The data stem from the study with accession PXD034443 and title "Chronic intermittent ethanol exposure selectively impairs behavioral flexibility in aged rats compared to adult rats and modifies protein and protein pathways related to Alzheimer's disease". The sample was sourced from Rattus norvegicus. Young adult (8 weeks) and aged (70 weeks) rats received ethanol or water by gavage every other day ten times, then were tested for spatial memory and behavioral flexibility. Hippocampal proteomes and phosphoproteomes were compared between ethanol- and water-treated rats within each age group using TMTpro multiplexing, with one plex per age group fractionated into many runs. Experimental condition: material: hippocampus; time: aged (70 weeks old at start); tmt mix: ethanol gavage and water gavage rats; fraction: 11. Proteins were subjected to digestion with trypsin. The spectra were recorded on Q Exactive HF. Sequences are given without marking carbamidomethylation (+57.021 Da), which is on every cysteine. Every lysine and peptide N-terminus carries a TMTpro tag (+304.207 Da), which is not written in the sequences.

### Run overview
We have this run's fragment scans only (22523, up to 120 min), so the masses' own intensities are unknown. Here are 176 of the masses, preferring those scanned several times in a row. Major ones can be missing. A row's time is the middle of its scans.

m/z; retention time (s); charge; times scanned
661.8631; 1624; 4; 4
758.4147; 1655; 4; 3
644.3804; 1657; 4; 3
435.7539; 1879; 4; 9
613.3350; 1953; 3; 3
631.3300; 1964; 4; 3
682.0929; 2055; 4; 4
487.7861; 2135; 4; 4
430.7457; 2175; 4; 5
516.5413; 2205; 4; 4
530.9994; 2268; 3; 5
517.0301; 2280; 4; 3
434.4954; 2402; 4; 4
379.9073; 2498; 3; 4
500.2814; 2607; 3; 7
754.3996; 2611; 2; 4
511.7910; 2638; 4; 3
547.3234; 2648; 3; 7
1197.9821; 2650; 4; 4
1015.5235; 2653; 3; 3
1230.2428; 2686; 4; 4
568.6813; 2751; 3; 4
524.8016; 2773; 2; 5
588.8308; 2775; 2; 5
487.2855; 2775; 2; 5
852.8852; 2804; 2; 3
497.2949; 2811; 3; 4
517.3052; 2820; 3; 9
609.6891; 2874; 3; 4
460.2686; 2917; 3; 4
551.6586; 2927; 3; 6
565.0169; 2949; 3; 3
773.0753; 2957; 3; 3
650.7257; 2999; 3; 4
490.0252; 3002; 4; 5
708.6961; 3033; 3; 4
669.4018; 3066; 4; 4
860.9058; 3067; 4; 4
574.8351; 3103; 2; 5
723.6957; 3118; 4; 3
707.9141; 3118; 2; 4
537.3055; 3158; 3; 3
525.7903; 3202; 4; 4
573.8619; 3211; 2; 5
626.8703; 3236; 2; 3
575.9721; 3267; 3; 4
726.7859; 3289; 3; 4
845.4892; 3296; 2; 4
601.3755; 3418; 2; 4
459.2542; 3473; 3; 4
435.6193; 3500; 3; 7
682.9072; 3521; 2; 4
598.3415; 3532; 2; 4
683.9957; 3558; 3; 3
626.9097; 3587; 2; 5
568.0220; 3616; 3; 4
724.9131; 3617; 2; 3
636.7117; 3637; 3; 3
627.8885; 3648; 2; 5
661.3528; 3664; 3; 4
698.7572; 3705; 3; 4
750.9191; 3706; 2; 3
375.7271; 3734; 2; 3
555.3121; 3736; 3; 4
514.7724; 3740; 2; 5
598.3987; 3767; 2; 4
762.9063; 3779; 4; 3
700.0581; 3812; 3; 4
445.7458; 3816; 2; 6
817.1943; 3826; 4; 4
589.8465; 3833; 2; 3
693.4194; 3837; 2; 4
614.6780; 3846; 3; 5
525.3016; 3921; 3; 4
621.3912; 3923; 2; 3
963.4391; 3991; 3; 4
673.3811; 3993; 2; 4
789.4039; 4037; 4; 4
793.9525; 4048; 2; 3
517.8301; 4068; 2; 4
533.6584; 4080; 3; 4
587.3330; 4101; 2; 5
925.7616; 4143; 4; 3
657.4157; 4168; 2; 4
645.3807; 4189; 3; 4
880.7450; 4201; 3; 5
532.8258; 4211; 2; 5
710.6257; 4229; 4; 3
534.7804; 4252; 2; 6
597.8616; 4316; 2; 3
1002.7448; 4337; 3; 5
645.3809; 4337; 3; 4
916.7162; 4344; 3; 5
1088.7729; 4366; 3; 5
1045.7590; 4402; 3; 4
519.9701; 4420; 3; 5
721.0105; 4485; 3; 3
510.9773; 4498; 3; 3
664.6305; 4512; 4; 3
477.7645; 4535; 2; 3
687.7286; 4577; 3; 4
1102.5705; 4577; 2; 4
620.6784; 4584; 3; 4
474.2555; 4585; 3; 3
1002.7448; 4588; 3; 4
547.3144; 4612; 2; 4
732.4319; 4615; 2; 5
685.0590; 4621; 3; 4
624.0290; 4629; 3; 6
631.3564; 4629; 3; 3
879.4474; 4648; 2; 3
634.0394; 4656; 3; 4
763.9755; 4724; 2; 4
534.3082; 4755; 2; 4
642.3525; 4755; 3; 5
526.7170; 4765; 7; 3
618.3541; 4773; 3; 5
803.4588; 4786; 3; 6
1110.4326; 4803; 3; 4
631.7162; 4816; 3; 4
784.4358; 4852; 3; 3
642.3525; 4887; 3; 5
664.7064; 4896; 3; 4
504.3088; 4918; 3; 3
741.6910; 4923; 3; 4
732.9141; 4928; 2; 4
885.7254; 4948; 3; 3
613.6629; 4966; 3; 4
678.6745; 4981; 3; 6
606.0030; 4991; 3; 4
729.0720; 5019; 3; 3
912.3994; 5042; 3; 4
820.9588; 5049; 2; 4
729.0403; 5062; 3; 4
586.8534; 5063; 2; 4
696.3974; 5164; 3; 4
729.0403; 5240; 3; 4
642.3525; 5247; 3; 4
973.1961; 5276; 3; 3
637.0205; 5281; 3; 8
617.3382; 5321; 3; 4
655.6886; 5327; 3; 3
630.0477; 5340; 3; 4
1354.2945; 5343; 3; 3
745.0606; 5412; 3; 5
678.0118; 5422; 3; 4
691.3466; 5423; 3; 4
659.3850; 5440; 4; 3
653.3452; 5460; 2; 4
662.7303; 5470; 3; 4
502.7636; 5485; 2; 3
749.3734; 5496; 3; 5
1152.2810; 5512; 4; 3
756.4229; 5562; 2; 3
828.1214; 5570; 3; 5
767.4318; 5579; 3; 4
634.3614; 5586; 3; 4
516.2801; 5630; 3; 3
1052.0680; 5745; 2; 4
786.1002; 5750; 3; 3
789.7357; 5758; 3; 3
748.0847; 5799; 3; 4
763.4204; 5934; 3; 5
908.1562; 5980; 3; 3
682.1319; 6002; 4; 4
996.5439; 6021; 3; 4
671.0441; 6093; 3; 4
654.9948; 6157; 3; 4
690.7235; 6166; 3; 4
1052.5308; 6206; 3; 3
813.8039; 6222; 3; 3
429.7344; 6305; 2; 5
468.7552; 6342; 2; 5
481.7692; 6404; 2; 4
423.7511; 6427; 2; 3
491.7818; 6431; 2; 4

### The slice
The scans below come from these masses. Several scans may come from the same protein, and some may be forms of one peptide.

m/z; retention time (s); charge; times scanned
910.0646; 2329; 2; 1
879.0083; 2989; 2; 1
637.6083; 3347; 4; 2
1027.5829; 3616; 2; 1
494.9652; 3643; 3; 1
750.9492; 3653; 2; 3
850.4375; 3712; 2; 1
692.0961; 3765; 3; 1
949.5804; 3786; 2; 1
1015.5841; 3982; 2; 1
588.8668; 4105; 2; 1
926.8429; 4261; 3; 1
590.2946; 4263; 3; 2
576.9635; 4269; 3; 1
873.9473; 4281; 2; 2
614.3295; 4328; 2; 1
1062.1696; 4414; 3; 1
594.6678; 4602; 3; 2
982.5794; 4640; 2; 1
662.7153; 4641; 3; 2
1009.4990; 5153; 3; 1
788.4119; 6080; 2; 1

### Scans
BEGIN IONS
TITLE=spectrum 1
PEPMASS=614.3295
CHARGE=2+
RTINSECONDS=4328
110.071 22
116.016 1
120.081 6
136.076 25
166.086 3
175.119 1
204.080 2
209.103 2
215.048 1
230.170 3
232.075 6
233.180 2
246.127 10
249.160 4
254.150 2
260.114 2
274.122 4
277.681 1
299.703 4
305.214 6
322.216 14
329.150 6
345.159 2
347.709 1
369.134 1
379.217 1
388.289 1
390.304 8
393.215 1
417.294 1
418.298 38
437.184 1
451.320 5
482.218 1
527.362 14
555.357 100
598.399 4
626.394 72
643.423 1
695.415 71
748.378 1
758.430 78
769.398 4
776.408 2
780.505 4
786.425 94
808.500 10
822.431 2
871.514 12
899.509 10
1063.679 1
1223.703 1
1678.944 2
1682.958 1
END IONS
Identified fragments: 110.071 = imm H | 120.081 = imm F | 136.076 = imm Y | 166.086 = y1 | 204.080 = int(AC-CO) | 209.103 = int(HA) | 232.075 = int(AC) | 246.127 = int(CL-CO) | 274.122 = int(CL) | 305.214 = intact tag | 329.150 = y2 | 345.159 = int(ACL) | 369.134 = int(HAC) | 390.304 = a1 | 418.298 = b1 | 437.184 = int(CLY) | 482.218 = int(HACL) | 527.362 = a2 | 555.357 = b2 | 598.399 = a3 | 626.394 = b3 | 758.430 = a4 | 786.425 = b4 | 871.514 = a5 | 899.509 = b5
Candidate sequences:
- IHACLYF | confident, 98%
From: Septin-11 (Septin11, B3GNI6)

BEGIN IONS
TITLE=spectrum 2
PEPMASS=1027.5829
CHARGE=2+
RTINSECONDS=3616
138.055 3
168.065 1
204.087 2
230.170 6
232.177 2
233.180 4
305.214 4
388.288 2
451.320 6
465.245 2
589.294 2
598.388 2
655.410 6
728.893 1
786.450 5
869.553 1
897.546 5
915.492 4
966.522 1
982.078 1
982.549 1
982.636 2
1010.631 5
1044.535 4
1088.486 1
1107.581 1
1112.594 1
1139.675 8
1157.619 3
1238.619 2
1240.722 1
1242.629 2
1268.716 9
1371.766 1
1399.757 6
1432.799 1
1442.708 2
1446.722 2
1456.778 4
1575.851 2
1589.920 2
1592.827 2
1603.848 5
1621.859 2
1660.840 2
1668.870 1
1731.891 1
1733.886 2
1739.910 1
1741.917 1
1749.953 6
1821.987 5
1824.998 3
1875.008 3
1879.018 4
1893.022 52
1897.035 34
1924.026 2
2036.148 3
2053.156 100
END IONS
Identified fragments: 305.214 = intact tag | 451.320 = y1 | 465.245 = b1 | 598.388 = y2 | 655.410 = y3 | 728.893 = b7²⁺ | 786.450 = y4 | 869.553 = a2 | 897.546 = b2 | 915.492 = y5 | 982.636 = a3 | 1010.631 = b3 | 1044.535 = y6 | 1139.675 = b4 | 1157.619 = y7 | 1240.722 = a5 | 1268.716 = b5 | 1371.766 = a6 | 1399.757 = b6 | 1456.778 = b7 | 1575.851 = a8 | 1589.920 = y8 | 1603.848 = b8
Candidate sequences:
- CKLEEMGFK | confident, 99%
From: Septin-11 (Septin11, B3GNI6)

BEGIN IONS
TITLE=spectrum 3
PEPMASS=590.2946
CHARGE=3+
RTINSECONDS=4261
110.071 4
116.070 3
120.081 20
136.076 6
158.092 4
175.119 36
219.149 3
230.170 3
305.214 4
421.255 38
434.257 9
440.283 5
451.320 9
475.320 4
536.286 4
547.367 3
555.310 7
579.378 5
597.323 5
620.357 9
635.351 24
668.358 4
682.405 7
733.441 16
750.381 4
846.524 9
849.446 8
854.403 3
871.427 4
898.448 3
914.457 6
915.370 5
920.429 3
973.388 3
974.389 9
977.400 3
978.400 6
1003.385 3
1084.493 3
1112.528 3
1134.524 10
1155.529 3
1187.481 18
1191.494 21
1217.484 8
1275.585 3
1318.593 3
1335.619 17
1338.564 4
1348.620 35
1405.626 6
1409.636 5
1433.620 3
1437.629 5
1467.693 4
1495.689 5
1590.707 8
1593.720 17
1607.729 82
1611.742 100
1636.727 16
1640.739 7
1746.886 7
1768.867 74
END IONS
Identified fragments: 120.081 = imm F | 136.076 = imm Y | 158.092 = y1-NH3 | 175.119 = y1 | 305.214 = intact tag | 421.255 = y3 | 434.257 = b1 | 536.286 = y4 | 597.323 = b2 | 635.351 = y5 | 668.358 = b3 | 750.381 = y6 | 849.446 = y7 | 920.429 = b5 | 1084.493 = y9-NH3 | 1134.524 = b7 | 1155.529 = y10-NH3 | 1318.593 = y11-NH3 | 1335.619 = y11 | 1348.620 = b9 | 1467.693 = a10 | 1495.689 = b10 | 1768.867 = parent
Candidate sequences:
- EYATEVDVDFVR, carrying a sodium ion in place of a proton (+21.982 Da) at an undetermined site | fairly confident, 90%
From: AP-2 complex subunit beta (Ap2b1, P62944) (or a close relative)

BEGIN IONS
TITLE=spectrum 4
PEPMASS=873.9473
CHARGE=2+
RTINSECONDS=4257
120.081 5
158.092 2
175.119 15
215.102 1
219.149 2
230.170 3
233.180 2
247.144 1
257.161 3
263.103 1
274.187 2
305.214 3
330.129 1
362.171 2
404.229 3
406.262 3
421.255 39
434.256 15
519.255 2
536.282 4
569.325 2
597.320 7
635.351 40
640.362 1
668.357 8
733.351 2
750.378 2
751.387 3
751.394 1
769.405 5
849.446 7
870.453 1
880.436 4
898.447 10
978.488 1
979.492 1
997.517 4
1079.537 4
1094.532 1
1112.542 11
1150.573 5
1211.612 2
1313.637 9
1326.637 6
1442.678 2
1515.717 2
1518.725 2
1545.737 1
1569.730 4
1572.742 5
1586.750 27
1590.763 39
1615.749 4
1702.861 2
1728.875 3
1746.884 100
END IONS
Relative to scan 3, the neutral mass is about 21.98 Da lighter. The peaks in common include that scan's b2, b3, y1, y3, y4, y5, y6 and y7. Moved by the same mass: that scan's b5 to 898.447, b7 to 1112.542, b9 to 1326.637, y11 to 1313.637.
Identified fragments: 120.081 = imm F | 158.092 = y1-NH3 | 175.119 = y1 | 215.102 = int(VD) | 219.149 = int(FV-CO) | 247.144 = int(FV) | 257.161 = y2-NH3 | 263.103 = int(DF) | 274.187 = y2 | 305.214 = intact tag | 330.129 = int(DVD) | 362.171 = int(VDF) | 404.229 = y3-NH3 | 406.262 = a1 | 421.255 = y3 | 434.256 = b1 | 519.255 = y4-NH3 | 536.282 = y4 | 569.325 = a2 | 597.320 = b2 | 635.351 = y5 | 640.362 = a3 | 668.357 = b3 | 733.351 = y6-NH3 | 750.378 = y6 | 751.394 = b4-H2O | 769.405 = b4 | 849.446 = y7 | 870.453 = a5 | 880.436 = b5-H2O | 898.447 = b5 | 978.488 = y8 | 997.517 = b6 | 1079.537 = y9 | 1094.532 = b7-H2O | 1112.542 = b7 | 1150.573 = y10 | 1211.612 = b8 | 1313.637 = y11 | 1326.637 = b9 | 1746.884 = parent
Candidate sequences:
- EYATEVDVDFVR | confident, 99%
From: AP-2 complex subunit beta (Ap2b1, P62944) (or a close relative)

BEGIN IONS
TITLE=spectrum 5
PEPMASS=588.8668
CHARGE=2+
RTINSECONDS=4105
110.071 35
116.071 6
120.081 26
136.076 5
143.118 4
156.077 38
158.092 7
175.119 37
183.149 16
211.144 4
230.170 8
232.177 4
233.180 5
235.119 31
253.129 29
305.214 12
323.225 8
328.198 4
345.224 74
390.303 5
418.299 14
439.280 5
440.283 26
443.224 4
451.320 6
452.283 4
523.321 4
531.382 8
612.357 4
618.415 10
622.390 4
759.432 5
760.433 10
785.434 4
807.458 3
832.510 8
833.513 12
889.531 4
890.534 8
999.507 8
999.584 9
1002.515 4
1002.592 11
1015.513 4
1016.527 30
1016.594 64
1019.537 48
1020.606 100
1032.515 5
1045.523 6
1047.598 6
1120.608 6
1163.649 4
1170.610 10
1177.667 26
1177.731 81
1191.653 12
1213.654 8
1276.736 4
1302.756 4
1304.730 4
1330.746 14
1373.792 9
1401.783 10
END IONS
Identified fragments: 158.092 = y1-NH3 | 175.119 = y1 | 305.214 = intact tag | 328.198 = y3-NH3 | 345.224 = y3 | 390.303 = a1 | 418.299 = b1 | 443.224 = y4-NH3 | 531.382 = b2 | 618.415 = b3 | 759.432 = y7 | 832.510 = b5 | 889.531 = b6
Candidate sequences:
- LLSVDGIR | confident, 99%
From: Glutamate receptor-interacting protein 1 (Grip1, P97879)

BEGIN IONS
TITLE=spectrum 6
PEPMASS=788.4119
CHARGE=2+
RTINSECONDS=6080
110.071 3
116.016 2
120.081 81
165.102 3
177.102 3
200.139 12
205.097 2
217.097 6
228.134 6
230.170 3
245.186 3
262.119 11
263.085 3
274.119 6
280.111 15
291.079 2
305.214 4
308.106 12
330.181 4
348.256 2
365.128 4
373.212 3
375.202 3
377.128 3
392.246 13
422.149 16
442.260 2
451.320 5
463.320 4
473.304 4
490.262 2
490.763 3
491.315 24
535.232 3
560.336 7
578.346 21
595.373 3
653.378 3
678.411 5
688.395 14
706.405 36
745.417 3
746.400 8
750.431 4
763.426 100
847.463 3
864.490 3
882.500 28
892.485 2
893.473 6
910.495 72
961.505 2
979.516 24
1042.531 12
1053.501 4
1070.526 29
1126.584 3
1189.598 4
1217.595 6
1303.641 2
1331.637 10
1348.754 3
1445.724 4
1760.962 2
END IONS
Identified fragments: 120.081 = imm F | 177.102 = int(GF-CO) | 200.139 = int(NI-CO) | 205.097 = int(GF) | 228.134 = int(NI) | 245.186 = y2 | 262.119 = int(FN) | 280.111 = int(FC-CO) | 305.214 = intact tag | 308.106 = int(FC) | 365.128 = int(GFC) | 375.202 = int(FNI) | 392.246 = b1 | 422.149 = int(CFN) | 463.320 = a2 | 473.304 = b2-H2O | 491.315 = b2 | 535.232 = int(CFNI) | 560.336 = b3-H2O | 578.346 = b3 | 678.411 = a4 | 688.395 = b4-H2O | 706.405 = b4 | 745.417 = b5-H2O | 746.400 = b5-NH3 | 763.426 = b5 | 882.500 = a6 | 892.485 = b6-H2O | 893.473 = b6-NH3 | 910.495 = b6 | 1042.531 = a7 | 1053.501 = b7-NH3 | 1070.526 = b7 | 1189.598 = a8 | 1217.595 = b8 | 1303.641 = a9 | 1331.637 = b9
Candidate sequences:
- SVSQGFCFNIL | confident, 99%
From: a variant or close relative of Septin-11 (Septin11, B3GNI6)

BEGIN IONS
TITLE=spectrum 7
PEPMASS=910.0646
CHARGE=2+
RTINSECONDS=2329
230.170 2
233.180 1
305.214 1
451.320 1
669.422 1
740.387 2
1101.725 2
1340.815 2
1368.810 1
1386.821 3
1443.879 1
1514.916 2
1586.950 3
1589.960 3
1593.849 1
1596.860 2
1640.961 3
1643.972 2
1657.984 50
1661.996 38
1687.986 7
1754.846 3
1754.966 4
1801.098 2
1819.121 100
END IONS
Identified fragments: 305.214 = intact tag | 451.320 = y1 | 740.387 = b4 | 1340.815 = a7 | 1368.810 = b7 | 1443.879 = y7 | 1819.121 = parent
Candidate sequences:
- ANVEKPVK, carrying a sodium ion in place of a proton (+21.982 Da) at an undetermined site | tentative, 40%
- AFAVYSRLRK | doubtful, 10%
From: Golgi reassembly-stacking protein 1 (Gorasp1, O35254) (or a close relative), if the peptide is right

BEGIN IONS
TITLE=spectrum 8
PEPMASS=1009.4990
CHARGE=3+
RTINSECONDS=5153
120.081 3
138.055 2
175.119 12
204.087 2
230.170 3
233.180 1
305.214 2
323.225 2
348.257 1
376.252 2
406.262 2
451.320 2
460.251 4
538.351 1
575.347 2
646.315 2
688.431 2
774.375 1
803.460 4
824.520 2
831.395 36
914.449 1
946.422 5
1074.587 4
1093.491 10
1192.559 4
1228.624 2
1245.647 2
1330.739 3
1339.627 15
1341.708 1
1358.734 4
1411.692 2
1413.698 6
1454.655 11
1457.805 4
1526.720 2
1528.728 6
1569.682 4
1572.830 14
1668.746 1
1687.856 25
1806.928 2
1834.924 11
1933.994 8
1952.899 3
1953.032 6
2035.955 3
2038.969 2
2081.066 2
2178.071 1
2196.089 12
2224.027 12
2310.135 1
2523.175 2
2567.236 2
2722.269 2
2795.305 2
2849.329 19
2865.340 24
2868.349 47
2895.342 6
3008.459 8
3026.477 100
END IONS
Identified fragments: 120.081 = imm F | 175.119 = y1 | 305.214 = intact tag | 348.257 = a1 | 376.252 = b1 | 460.251 = y4 | 575.347 = b3 | 646.315 = y6 | 688.431 = b4 | 774.375 = y8 | 803.460 = b5 | 831.395 = y9 | 946.422 = y10 | 1074.587 = b7 | 1093.491 = y11 | 1192.559 = y12 | 1228.624 = b9-NH3 | 1245.647 = b9 | 1330.739 = a10 | 1339.627 = y13 | 1341.708 = b10-NH3 | 1358.734 = b10 | 1454.655 = y14 | 1457.805 = b11 | 1569.682 = y15 | 1572.830 = b12 | 1668.746 = y16 | 1687.856 = b13 | 1806.928 = a14 | 1834.924 = b14 | 1933.994 = b15 | 1952.899 = y19 | 2081.066 = b16 | 2178.071 = b17-H2O | 2196.089 = b17 | 2224.027 = y21 | 2310.135 = b19 | 2523.175 = y24 | 2567.236 = b22 | 3026.477 = parent
Candidate sequences:
- AQALDRDGNLVDDFVFDGGAGEIGDR | confident, 99%
From: L-2-hydroxyglutarate dehydrogenase, mitochondrial (L2hgdh, D3ZVS2)

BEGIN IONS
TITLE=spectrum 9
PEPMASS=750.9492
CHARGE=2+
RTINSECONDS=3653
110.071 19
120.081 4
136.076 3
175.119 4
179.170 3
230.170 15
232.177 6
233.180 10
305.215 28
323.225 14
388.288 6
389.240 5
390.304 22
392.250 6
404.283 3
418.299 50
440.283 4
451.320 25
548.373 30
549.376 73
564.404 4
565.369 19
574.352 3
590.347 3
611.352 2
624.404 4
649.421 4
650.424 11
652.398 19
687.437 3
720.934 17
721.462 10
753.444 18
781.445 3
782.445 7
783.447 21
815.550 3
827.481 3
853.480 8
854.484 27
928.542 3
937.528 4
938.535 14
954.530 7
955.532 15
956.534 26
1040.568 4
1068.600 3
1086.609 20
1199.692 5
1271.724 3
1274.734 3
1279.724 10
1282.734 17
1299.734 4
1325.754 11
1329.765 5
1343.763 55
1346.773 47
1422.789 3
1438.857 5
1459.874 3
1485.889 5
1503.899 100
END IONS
Identified fragments: 120.081 = imm F | 305.215 = intact tag | 390.304 = a1 | 418.299 = b1 | 451.320 = y1 | 548.373 = y2 | 565.369 = b2 | 624.404 = a3 | 649.421 = y3 | 652.398 = b3 | 753.444 = a4 | 781.445 = b4
Candidate sequences:
- IFSEATPK | confident, 99%
From: NAD-dependent protein deacetylase sirtuin-2 (Sirt2, Q5RJQ4)

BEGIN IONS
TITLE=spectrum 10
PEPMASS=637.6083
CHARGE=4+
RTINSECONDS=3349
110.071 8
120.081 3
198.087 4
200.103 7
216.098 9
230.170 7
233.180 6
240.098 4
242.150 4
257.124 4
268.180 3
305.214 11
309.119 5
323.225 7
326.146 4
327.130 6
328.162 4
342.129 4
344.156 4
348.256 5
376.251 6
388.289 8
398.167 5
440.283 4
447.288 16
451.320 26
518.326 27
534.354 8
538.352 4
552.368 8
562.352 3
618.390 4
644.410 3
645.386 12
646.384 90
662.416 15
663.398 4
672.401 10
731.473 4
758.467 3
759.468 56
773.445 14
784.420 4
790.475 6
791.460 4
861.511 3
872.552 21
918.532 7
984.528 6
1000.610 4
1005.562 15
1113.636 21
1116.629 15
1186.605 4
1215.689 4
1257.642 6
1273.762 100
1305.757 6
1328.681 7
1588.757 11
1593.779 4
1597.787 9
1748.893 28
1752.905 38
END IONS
Identified fragments: 198.087 = int(QS-H2O) | 200.103 = int(AQ) | 216.098 = int(QS) | 242.150 = int(QL) | 257.124 = int(QQ) | 305.214 = intact tag | 326.146 = int(QSQ-H2O) | 328.162 = int(QAQ) | 344.156 = int(QSQ) | 348.256 = a1 | 376.251 = b1 | 447.288 = b2 | 451.320 = y1 | 518.326 = b3 | 534.354 = y2 | 618.390 = a4 | 644.410 = y3-H2O | 645.386 = y3-NH3 | 646.384 = b4 | 662.416 = y3 | 731.473 = a5 | 759.468 = b5 | 773.445 = y4-NH3 | 790.475 = y4 | 861.511 = y5 | 872.552 = b6 | 918.532 = y6 | 1000.610 = b7 | 1005.562 = y7
Candidate sequences:
- AAAQLLQSQAQQSGAQQT[Dehydrated]K | leaning, 80%
From: Septin-11 (Septin11, B3GNI6), if the peptide is right

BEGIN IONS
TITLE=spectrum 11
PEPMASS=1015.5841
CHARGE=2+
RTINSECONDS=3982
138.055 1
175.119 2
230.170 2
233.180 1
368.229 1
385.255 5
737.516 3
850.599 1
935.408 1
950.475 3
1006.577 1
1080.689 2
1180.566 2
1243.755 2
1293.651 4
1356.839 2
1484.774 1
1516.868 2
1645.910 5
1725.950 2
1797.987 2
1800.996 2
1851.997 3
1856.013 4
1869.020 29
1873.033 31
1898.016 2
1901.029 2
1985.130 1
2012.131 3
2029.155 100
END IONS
Identified fragments: 175.119 = y1 | 368.229 = y3-NH3 | 385.255 = y3 | 737.516 = b1 | 850.599 = b2 | 950.475 = y7 | 1006.577 = parent-H2O²⁺ | 1080.689 = b4 | 1180.566 = y9 | 1243.755 = b5 | 1293.651 = y10 | 1356.839 = b6 | 1516.868 = b7 | 1645.910 = b8 | 1725.950 = b9-NH3
Candidate sequences:
- KITEYLCEPLR | confident, 99%
From: AP-2 complex subunit beta (Ap2b1, P62944) (or a close relative)

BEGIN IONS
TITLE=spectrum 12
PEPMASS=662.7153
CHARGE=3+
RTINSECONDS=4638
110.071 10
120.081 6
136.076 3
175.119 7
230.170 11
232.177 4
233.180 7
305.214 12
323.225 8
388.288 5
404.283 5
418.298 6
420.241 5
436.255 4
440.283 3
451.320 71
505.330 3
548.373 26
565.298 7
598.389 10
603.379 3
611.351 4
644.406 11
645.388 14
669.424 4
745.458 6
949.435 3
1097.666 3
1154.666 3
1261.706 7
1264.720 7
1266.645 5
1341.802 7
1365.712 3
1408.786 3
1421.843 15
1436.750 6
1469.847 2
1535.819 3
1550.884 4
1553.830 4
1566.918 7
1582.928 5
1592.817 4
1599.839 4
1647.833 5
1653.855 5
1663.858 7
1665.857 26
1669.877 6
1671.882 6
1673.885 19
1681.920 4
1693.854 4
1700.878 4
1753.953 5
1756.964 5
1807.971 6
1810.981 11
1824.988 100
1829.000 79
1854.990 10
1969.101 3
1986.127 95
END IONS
Identified fragments: no assignments
Candidate sequences: unassigned

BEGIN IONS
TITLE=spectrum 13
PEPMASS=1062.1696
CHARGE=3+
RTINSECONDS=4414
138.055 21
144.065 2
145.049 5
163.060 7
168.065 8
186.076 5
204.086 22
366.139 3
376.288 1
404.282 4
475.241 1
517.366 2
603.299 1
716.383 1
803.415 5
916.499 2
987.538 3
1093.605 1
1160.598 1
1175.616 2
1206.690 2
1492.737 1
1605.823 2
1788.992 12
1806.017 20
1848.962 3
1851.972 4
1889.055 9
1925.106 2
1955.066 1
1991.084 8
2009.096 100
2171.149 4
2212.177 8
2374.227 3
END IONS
Identified fragments: 138.055 = HexNAc fragment oxonium | 144.065 = HexNAc fragment oxonium | 168.065 = HexNAc-2H2O oxonium | 186.076 = HexNAc-H2O oxonium | 204.086 = HexNAc oxonium | 366.139 = HexHexNAc oxonium | 376.288 = a1 | 404.282 = b1 | 475.241 = y3 | 517.366 = b2 | 603.299 = y4 | 716.383 = y5 | 803.415 = y6 | 916.499 = y7 | 987.538 = y8 | 1175.616 = y10 | 1806.017 = Y0 | 2009.096 = Y1 | 2212.177 = Y2 | 2374.227 = Y3
Candidate sequences:
- VLN[Glycan:HexNAc2Hex6]STAISLQWNR | fairly confident, 90%
From: Neurofascin (Nfasc, A6IC59)

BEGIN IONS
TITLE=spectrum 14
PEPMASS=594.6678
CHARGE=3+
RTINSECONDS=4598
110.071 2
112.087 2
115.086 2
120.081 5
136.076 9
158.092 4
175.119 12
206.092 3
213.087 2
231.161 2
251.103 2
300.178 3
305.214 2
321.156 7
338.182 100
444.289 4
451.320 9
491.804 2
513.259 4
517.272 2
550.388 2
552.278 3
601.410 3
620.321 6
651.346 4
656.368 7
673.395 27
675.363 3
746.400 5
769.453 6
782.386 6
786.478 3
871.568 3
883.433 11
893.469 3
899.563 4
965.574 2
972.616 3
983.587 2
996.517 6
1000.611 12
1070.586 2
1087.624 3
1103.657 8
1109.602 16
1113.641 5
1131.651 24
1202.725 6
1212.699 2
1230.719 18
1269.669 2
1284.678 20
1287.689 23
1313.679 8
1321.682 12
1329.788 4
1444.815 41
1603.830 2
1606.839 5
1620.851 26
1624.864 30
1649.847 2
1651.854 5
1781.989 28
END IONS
Identified fragments: 112.087 = imm R-NH3 | 136.076 = imm Y | 158.092 = y1-NH3 | 175.119 = y1 | 213.087 = int(PD) | 231.161 = b1²⁺ | 305.214 = intact tag | 321.156 = y2-NH3 | 338.182 = y2 | 491.804 = b6-H2O²⁺ | 552.278 = y4 | 651.346 = y5 | 656.368 = b3-NH3 | 673.395 = b3 | 769.453 = b4-NH3 | 782.386 = y6 | 786.478 = b4 | 871.568 = a5 | 883.433 = y7 | 899.563 = b5 | 972.616 = a6 | 983.587 = b6-NH3 | 996.517 = y8 | 1000.611 = b6 | 1103.657 = a7 | 1109.602 = y9 | 1113.641 = b7-H2O | 1131.651 = b7 | 1202.725 = a8 | 1212.699 = b8-H2O | 1230.719 = b8 | 1321.682 = y11 | 1329.788 = b9 | 1444.815 = b10 | 1781.989 = parent
Candidate sequences:
- RPDLLTMVVDYR | confident, 99%
From: Astrocytic phosphoprotein PEA-15 (Pea15, Q5U318)

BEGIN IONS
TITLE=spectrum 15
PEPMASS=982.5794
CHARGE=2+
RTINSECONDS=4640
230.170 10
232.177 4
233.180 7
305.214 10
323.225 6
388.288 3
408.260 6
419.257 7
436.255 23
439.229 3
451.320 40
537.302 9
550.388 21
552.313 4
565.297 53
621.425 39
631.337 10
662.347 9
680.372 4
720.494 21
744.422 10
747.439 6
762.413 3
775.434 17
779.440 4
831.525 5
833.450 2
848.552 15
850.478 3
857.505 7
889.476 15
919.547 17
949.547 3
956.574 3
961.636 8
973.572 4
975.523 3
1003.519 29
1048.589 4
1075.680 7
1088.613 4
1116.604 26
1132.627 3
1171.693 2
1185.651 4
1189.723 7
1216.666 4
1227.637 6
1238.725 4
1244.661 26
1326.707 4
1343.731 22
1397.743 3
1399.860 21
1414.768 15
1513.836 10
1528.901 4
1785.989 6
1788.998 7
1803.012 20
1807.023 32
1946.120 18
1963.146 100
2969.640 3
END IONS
Identified fragments: 305.214 = intact tag | 408.260 = a1 | 436.255 = b1 | 439.229 = int(PLNN) | 451.320 = y1 | 537.302 = a2 | 550.388 = y2 | 552.313 = int(PLNNL) | 565.297 = b2 | 621.425 = y3 | 662.347 = b3 | 680.372 = int(PLNNLQ) | 720.494 = y4 | 747.439 = a4 | 775.434 = b4 | 831.525 = y5-NH3 | 848.552 = y5 | 889.476 = b5 | 961.636 = y6 | 973.572 = parent-H2O²⁺ | 975.523 = a6 | 1003.519 = b6 | 1075.680 = y7 | 1088.613 = a7 | 1116.604 = b7 | 1189.723 = y8 | 1216.666 = a8 | 1227.637 = b8-NH3 | 1244.661 = b8 | 1326.707 = b9-NH3 | 1343.731 = b9 | 1397.743 = b10-NH3 | 1399.860 = y10 | 1414.768 = b10 | 1513.836 = b11 | 1528.901 = y11
Candidate sequences:
- MEPLNNLQVAVK | confident, 99%
From: AP-2 complex subunit beta (Ap2b1, P62944) (or a close relative)

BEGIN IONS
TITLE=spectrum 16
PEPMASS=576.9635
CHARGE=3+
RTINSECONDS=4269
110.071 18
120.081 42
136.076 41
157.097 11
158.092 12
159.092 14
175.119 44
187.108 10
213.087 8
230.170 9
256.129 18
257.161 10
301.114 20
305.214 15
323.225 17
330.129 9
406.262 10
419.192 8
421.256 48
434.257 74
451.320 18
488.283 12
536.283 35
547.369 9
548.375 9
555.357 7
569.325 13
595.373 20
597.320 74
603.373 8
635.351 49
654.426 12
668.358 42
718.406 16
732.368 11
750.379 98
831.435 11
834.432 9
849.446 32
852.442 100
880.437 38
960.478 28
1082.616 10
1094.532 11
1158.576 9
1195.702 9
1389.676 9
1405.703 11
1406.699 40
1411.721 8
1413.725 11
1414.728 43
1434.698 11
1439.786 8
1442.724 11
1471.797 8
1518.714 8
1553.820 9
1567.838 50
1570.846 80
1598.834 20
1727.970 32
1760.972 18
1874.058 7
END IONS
Identified fragments: 120.081 = imm F | 136.076 = imm Y | 158.092 = y1-NH3 | 175.119 = y1 | 213.087 = int(TE[Dehydrated]) | 257.161 = y2-NH3 | 305.214 = intact tag | 330.129 = int(DVD) | 406.262 = a1 | 421.256 = y3 | 434.257 = b1 | 536.283 = y4 | 569.325 = a2 | 597.320 = b2 | 635.351 = y5 | 668.358 = b3 | 732.368 = y6-H2O | 750.379 = y6 | 831.435 = y7-H2O | 849.446 = y7 | 852.442 = a5 | 880.437 = b5 | 960.478 = y8 | 1094.532 = b7
Candidate sequences:
- EYATE[Dehydrated]VDVDFVR | tentative, 45%
- EYAT[Dehydrated]EVDVDFVR | tentative, 45%
From: AP-2 complex subunit beta (Ap2b1, P62944) (or a close relative)

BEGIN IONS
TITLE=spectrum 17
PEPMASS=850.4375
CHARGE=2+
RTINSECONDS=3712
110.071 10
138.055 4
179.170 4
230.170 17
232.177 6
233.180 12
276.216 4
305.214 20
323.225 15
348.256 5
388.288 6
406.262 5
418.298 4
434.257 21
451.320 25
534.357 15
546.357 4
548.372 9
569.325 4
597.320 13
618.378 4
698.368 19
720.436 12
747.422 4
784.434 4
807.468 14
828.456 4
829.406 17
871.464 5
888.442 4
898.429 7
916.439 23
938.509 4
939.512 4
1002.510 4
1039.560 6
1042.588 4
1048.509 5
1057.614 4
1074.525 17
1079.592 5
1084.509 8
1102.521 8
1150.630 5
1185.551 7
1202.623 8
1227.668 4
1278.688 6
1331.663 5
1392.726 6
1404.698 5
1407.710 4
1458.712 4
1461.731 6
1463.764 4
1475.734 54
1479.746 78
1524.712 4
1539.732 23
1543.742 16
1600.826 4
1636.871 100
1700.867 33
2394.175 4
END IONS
Identified fragments: 305.214 = intact tag | 406.262 = a1 | 434.257 = b1 | 451.320 = y1 | 534.357 = y2-CH4SO | 569.325 = a2 | 597.320 = b2 | 698.368 = b3 | 720.436 = y3-CH4SO | 784.434 = y3 | 807.468 = y4-CH4SO | 829.406 = b4 | 871.464 = y4 | 888.442 = a5 | 898.429 = b5-H2O | 916.439 = b5 | 938.509 = y5-CH4SO | 939.512 = y5-CH4SO isotope | 1002.510 = y5 | 1039.560 = y6-CH4SO | 1074.525 = a6 | 1084.509 = b6-H2O | 1102.521 = b6 | 1185.551 = b7-CH4SO | 1202.623 = y7-CH4SO
Candidate sequences:
- EYTMSWM[Oxidation]K | confident, 99%
From: NAD-dependent protein deacetylase sirtuin-2 (Sirt2, Q5RJQ4)

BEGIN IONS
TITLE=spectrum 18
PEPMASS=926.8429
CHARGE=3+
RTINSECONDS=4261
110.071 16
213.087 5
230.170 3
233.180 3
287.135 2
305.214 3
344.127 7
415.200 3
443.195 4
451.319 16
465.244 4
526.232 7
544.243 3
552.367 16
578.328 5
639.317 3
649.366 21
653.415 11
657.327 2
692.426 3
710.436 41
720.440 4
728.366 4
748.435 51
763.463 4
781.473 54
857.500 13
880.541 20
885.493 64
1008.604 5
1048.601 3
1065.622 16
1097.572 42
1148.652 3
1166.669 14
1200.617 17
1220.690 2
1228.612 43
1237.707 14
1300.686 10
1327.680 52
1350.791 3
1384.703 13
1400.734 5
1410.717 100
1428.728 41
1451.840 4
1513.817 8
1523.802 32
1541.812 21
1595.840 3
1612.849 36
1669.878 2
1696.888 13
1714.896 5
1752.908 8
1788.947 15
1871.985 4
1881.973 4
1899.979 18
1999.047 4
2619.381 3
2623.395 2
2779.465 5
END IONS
Identified fragments: 110.071 = imm H | 213.087 = int(PD) | 287.135 = int(TGQ) | 305.214 = intact tag | 344.127 = int(PDM) | 443.195 = int(PDMV) | 451.319 = y1 | 465.244 = b1 | 544.243 = int(PDMVT) | 552.367 = y2 | 578.328 = b2 | 649.366 = b3 | 653.415 = y3 | 657.327 = int(PDMVTI) | 692.426 = y4-H2O | 710.436 = y4 | 720.440 = a4 | 748.435 = b4 | 763.463 = y5-H2O | 781.473 = y5 | 857.500 = a5 | 880.541 = y6 | 885.493 = b5 | 1008.604 = y7 | 1048.601 = y8-NH3 | 1065.622 = y8 | 1097.572 = b7 | 1148.652 = y9-H2O | 1166.669 = y9 | 1200.617 = a8 | 1220.690 = y10-NH3 | 1228.612 = b8 | 1237.707 = y10 | 1327.680 = b9 | 1350.791 = y11 | 1400.734 = a10 | 1410.717 = b10-H2O | 1428.728 = b10 | 1451.840 = y12 | 1513.817 = a11 | 1523.802 = b11-H2O | 1541.812 = b11 | 1612.849 = b12 | 1752.908 = b14-H2O
Candidate sequences:
- CLAVHPDMVTIATGQVAGTTK | confident, 99%
From: Echinoderm microtubule-associated protein-like 2 (Eml2, Q6P6T4)

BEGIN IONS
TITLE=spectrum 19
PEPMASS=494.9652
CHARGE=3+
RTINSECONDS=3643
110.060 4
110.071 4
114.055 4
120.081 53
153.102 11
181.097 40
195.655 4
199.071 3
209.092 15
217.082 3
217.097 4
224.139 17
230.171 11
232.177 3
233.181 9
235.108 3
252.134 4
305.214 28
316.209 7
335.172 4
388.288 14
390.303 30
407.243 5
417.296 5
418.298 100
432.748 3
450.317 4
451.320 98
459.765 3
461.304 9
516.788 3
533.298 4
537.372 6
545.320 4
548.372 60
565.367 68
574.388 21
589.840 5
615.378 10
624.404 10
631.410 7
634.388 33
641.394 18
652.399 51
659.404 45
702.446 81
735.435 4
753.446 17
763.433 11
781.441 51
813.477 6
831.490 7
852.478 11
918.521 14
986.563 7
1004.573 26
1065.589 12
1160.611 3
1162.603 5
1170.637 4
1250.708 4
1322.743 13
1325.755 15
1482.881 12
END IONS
Against scan 9, this peptide measures about 18.01 Da lighter. The peaks in common include that scan's b1, b2, b3, b4, y1 and y2. Moved by the same mass: that scan's y3 to 631.410.
Identified fragments: 120.081 = imm F | 153.102 = int(T[Dehydrated]P-CO) | 181.097 = int(T[Dehydrated]P) | 199.071 = int(SE-H2O) | 217.082 = int(SE) | 217.097 = int(FS-H2O) | 235.108 = int(FS) | 252.134 = int(AT[Dehydrated]P) | 305.214 = intact tag | 316.209 = y3²⁺ | 390.303 = a1 | 407.243 = y5-H2O²⁺ | 418.298 = b1 | 451.320 = y1 | 459.765 = y6²⁺ | 533.298 = y7²⁺ | 537.372 = a2 | 548.372 = y2 | 565.367 = b2 | 624.404 = a3 | 631.410 = y3 | 634.388 = b3-H2O | 652.399 = b3 | 702.446 = y4 | 753.446 = a4 | 763.433 = b4-H2O | 781.441 = b4 | 813.477 = y5-H2O | 831.490 = y5 | 852.478 = b5 | 918.521 = y6 | 1065.589 = y7 | 1482.881 = parent
Candidate sequences:
- IFSEAT[Dehydrated]PK | fairly confident, 90%
From: NAD-dependent protein deacetylase sirtuin-2 (Sirt2, Q5RJQ4)

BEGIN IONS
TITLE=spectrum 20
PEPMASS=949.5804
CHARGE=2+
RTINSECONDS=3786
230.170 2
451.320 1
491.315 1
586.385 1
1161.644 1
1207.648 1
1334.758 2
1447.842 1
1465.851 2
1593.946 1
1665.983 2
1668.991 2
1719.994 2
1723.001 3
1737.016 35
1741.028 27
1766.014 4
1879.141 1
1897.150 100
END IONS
Identified fragments: 451.320 = y1 | 1161.644 = y7 | 1334.758 = b6 | 1447.842 = b7
Candidate sequences:
- KGEIFELK with a sodium ion in place of a proton (+21.982 Da) (unlocalised) | tentative, 40%
From: AP-2 complex subunit beta (Ap2b1, P62944) (or a close relative), if the peptide is right

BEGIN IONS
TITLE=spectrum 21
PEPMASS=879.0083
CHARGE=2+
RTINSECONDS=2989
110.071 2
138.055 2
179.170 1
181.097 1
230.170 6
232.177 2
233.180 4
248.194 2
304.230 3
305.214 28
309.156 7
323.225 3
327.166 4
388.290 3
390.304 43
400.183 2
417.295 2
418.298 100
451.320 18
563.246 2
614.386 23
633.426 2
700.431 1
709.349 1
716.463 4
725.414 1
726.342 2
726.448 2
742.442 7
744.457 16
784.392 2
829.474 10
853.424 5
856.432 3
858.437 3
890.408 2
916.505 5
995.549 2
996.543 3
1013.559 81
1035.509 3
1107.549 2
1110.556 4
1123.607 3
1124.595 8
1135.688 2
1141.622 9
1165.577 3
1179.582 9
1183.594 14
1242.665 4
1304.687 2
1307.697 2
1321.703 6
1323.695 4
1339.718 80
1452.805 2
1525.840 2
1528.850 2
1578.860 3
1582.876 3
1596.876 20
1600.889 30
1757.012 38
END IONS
Identified fragments: 305.214 = intact tag | 309.156 = int(PTQ-H2O) | 327.166 = int(PTQ) | 390.304 = a1 | 400.183 = int(QPSS) | 418.298 = b1 | 451.320 = y1 | 563.246 = int(PSSQY) | 614.386 = y2 | 716.463 = a4 | 725.414 = y3-NH3 | 726.448 = b4-H2O | 742.442 = y3 | 744.457 = b4 | 829.474 = y4 | 916.505 = y5 | 995.549 = y6-H2O | 1013.559 = y6 | 1123.607 = y7-H2O | 1124.595 = y7-NH3 | 1141.622 = y7 | 1242.665 = y8 | 1321.703 = y9-H2O | 1339.718 = y9 | 1757.012 = parent
Candidate sequences:
- IPTQPSSQYK | confident, 99%
From: Golgi reassembly-stacking protein 1 (Gorasp1, O35254)

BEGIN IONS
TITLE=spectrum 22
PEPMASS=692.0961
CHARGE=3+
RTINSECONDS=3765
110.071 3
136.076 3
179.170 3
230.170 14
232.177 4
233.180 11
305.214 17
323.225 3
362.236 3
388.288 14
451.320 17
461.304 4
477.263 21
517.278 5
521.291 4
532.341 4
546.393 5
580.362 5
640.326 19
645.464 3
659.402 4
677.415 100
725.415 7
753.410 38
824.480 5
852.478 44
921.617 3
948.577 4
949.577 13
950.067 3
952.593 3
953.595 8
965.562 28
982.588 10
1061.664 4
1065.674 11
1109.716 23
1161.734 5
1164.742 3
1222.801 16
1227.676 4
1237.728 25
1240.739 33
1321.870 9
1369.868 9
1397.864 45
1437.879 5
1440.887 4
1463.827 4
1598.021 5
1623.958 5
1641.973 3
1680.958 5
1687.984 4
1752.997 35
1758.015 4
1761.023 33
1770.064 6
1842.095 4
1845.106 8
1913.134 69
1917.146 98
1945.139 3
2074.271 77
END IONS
Identified fragments: 136.076 = imm Y | 305.214 = intact tag | 362.236 = b1 | 451.320 = y1 | 477.263 = b2 | 580.362 = y2 | 640.326 = b3 | 645.464 = int(VLK) | 659.402 = y3-H2O | 677.415 = y3 | 725.415 = a4 | 753.410 = b4 | 824.480 = a5 | 852.478 = b5 | 965.562 = b6 | 1109.716 = y4 | 1222.801 = y5 | 1321.870 = y6 | 1369.868 = a7 | 1397.864 = b7 | 1598.021 = y8 | 1623.958 = b9 | 2074.271 = parent
Candidate sequences:
- GDYLVLKPEK | confident, 99%
From: L-2-hydroxyglutarate dehydrogenase, mitochondrial (L2hgdh, D3ZVS2)

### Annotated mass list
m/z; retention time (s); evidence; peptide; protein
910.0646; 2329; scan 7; ANVEKPVK with a sodium ion in place of a proton (+21.982 Da) (unlocalised) (only a guess); Gorasp1 (or a close relative), if the peptide is right
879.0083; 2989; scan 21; IPTQPSSQYK; Gorasp1
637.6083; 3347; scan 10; AAAQLLQSQAQQSGAQQT[Dehydrated]K (uncertain); Septin11, if the peptide is right
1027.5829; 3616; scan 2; CKLEEMGFK; Septin11
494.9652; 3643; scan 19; IFSEAT[Dehydrated]PK; Sirt2
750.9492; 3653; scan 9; IFSEATPK; Sirt2
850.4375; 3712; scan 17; EYTMSWM[Oxidation]K; Sirt2
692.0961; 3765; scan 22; GDYLVLKPEK; L2hgdh
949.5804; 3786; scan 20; KGEIFELK with a sodium ion in place of a proton (+21.982 Da) (unlocalised) (only a guess); Ap2b1 (or a close relative), if the peptide is right
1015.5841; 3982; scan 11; KITEYLCEPLR; Ap2b1 (or a close relative)
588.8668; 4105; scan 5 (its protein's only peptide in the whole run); LLSVDGIR; Grip1 (rests on one peptide)
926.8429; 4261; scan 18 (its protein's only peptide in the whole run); CLAVHPDMVTIATGQVAGTTK; Eml2 (rests on one peptide)
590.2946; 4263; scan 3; EYATEVDVDFVR and a sodium ion in place of a proton (+21.982 Da), position not fixed by the fragments; Ap2b1 (or a close relative)
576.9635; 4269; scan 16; EYATE[Dehydrated]VDVDFVR (site uncertain); Ap2b1 (or a close relative)
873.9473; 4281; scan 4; EYATEVDVDFVR; Ap2b1 (or a close relative)
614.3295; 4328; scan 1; IHACLYF; Septin11
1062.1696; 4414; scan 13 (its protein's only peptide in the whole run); VLN[Glycan:HexNAc2Hex6]STAISLQWNR; Nfasc (rests on one peptide)
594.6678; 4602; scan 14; RPDLLTMVVDYR; Pea15
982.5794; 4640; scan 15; MEPLNNLQVAVK; Ap2b1 (or a close relative)
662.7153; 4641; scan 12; unknown; -
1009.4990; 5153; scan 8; AQALDRDGNLVDDFVFDGGAGEIGDR; L2hgdh
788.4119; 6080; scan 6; SVSQGFCFNIL; a variant or close relative of Septin11

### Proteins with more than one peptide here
- Scans 1, 2 and 6: 3 peptides of Septin-11 (Septin11, B3GNI6) or of its close relatives. Scan 10 may belong here too.
- Scans 3, 4, 11, 15 and 16: 3 peptides of AP-2 complex subunit beta (Ap2b1, P62944). These scans cover residues 117-127, 360-371 and 797-808 of its 937 residues. Each could also come from a close relative. Scan 20 may belong here too.
- Scans 8 and 22: 2 peptides of L-2-hydroxyglutarate dehydrogenase, mitochondrial (L2hgdh, D3ZVS2). These scans cover residues 283-292 and 414-439 of its 471 residues.
- Scans 9, 17 and 19: 2 peptides of NAD-dependent protein deacetylase sirtuin-2 (Sirt2, Q5RJQ4). These scans cover residues 166-173 and 176-183 of its 350 residues.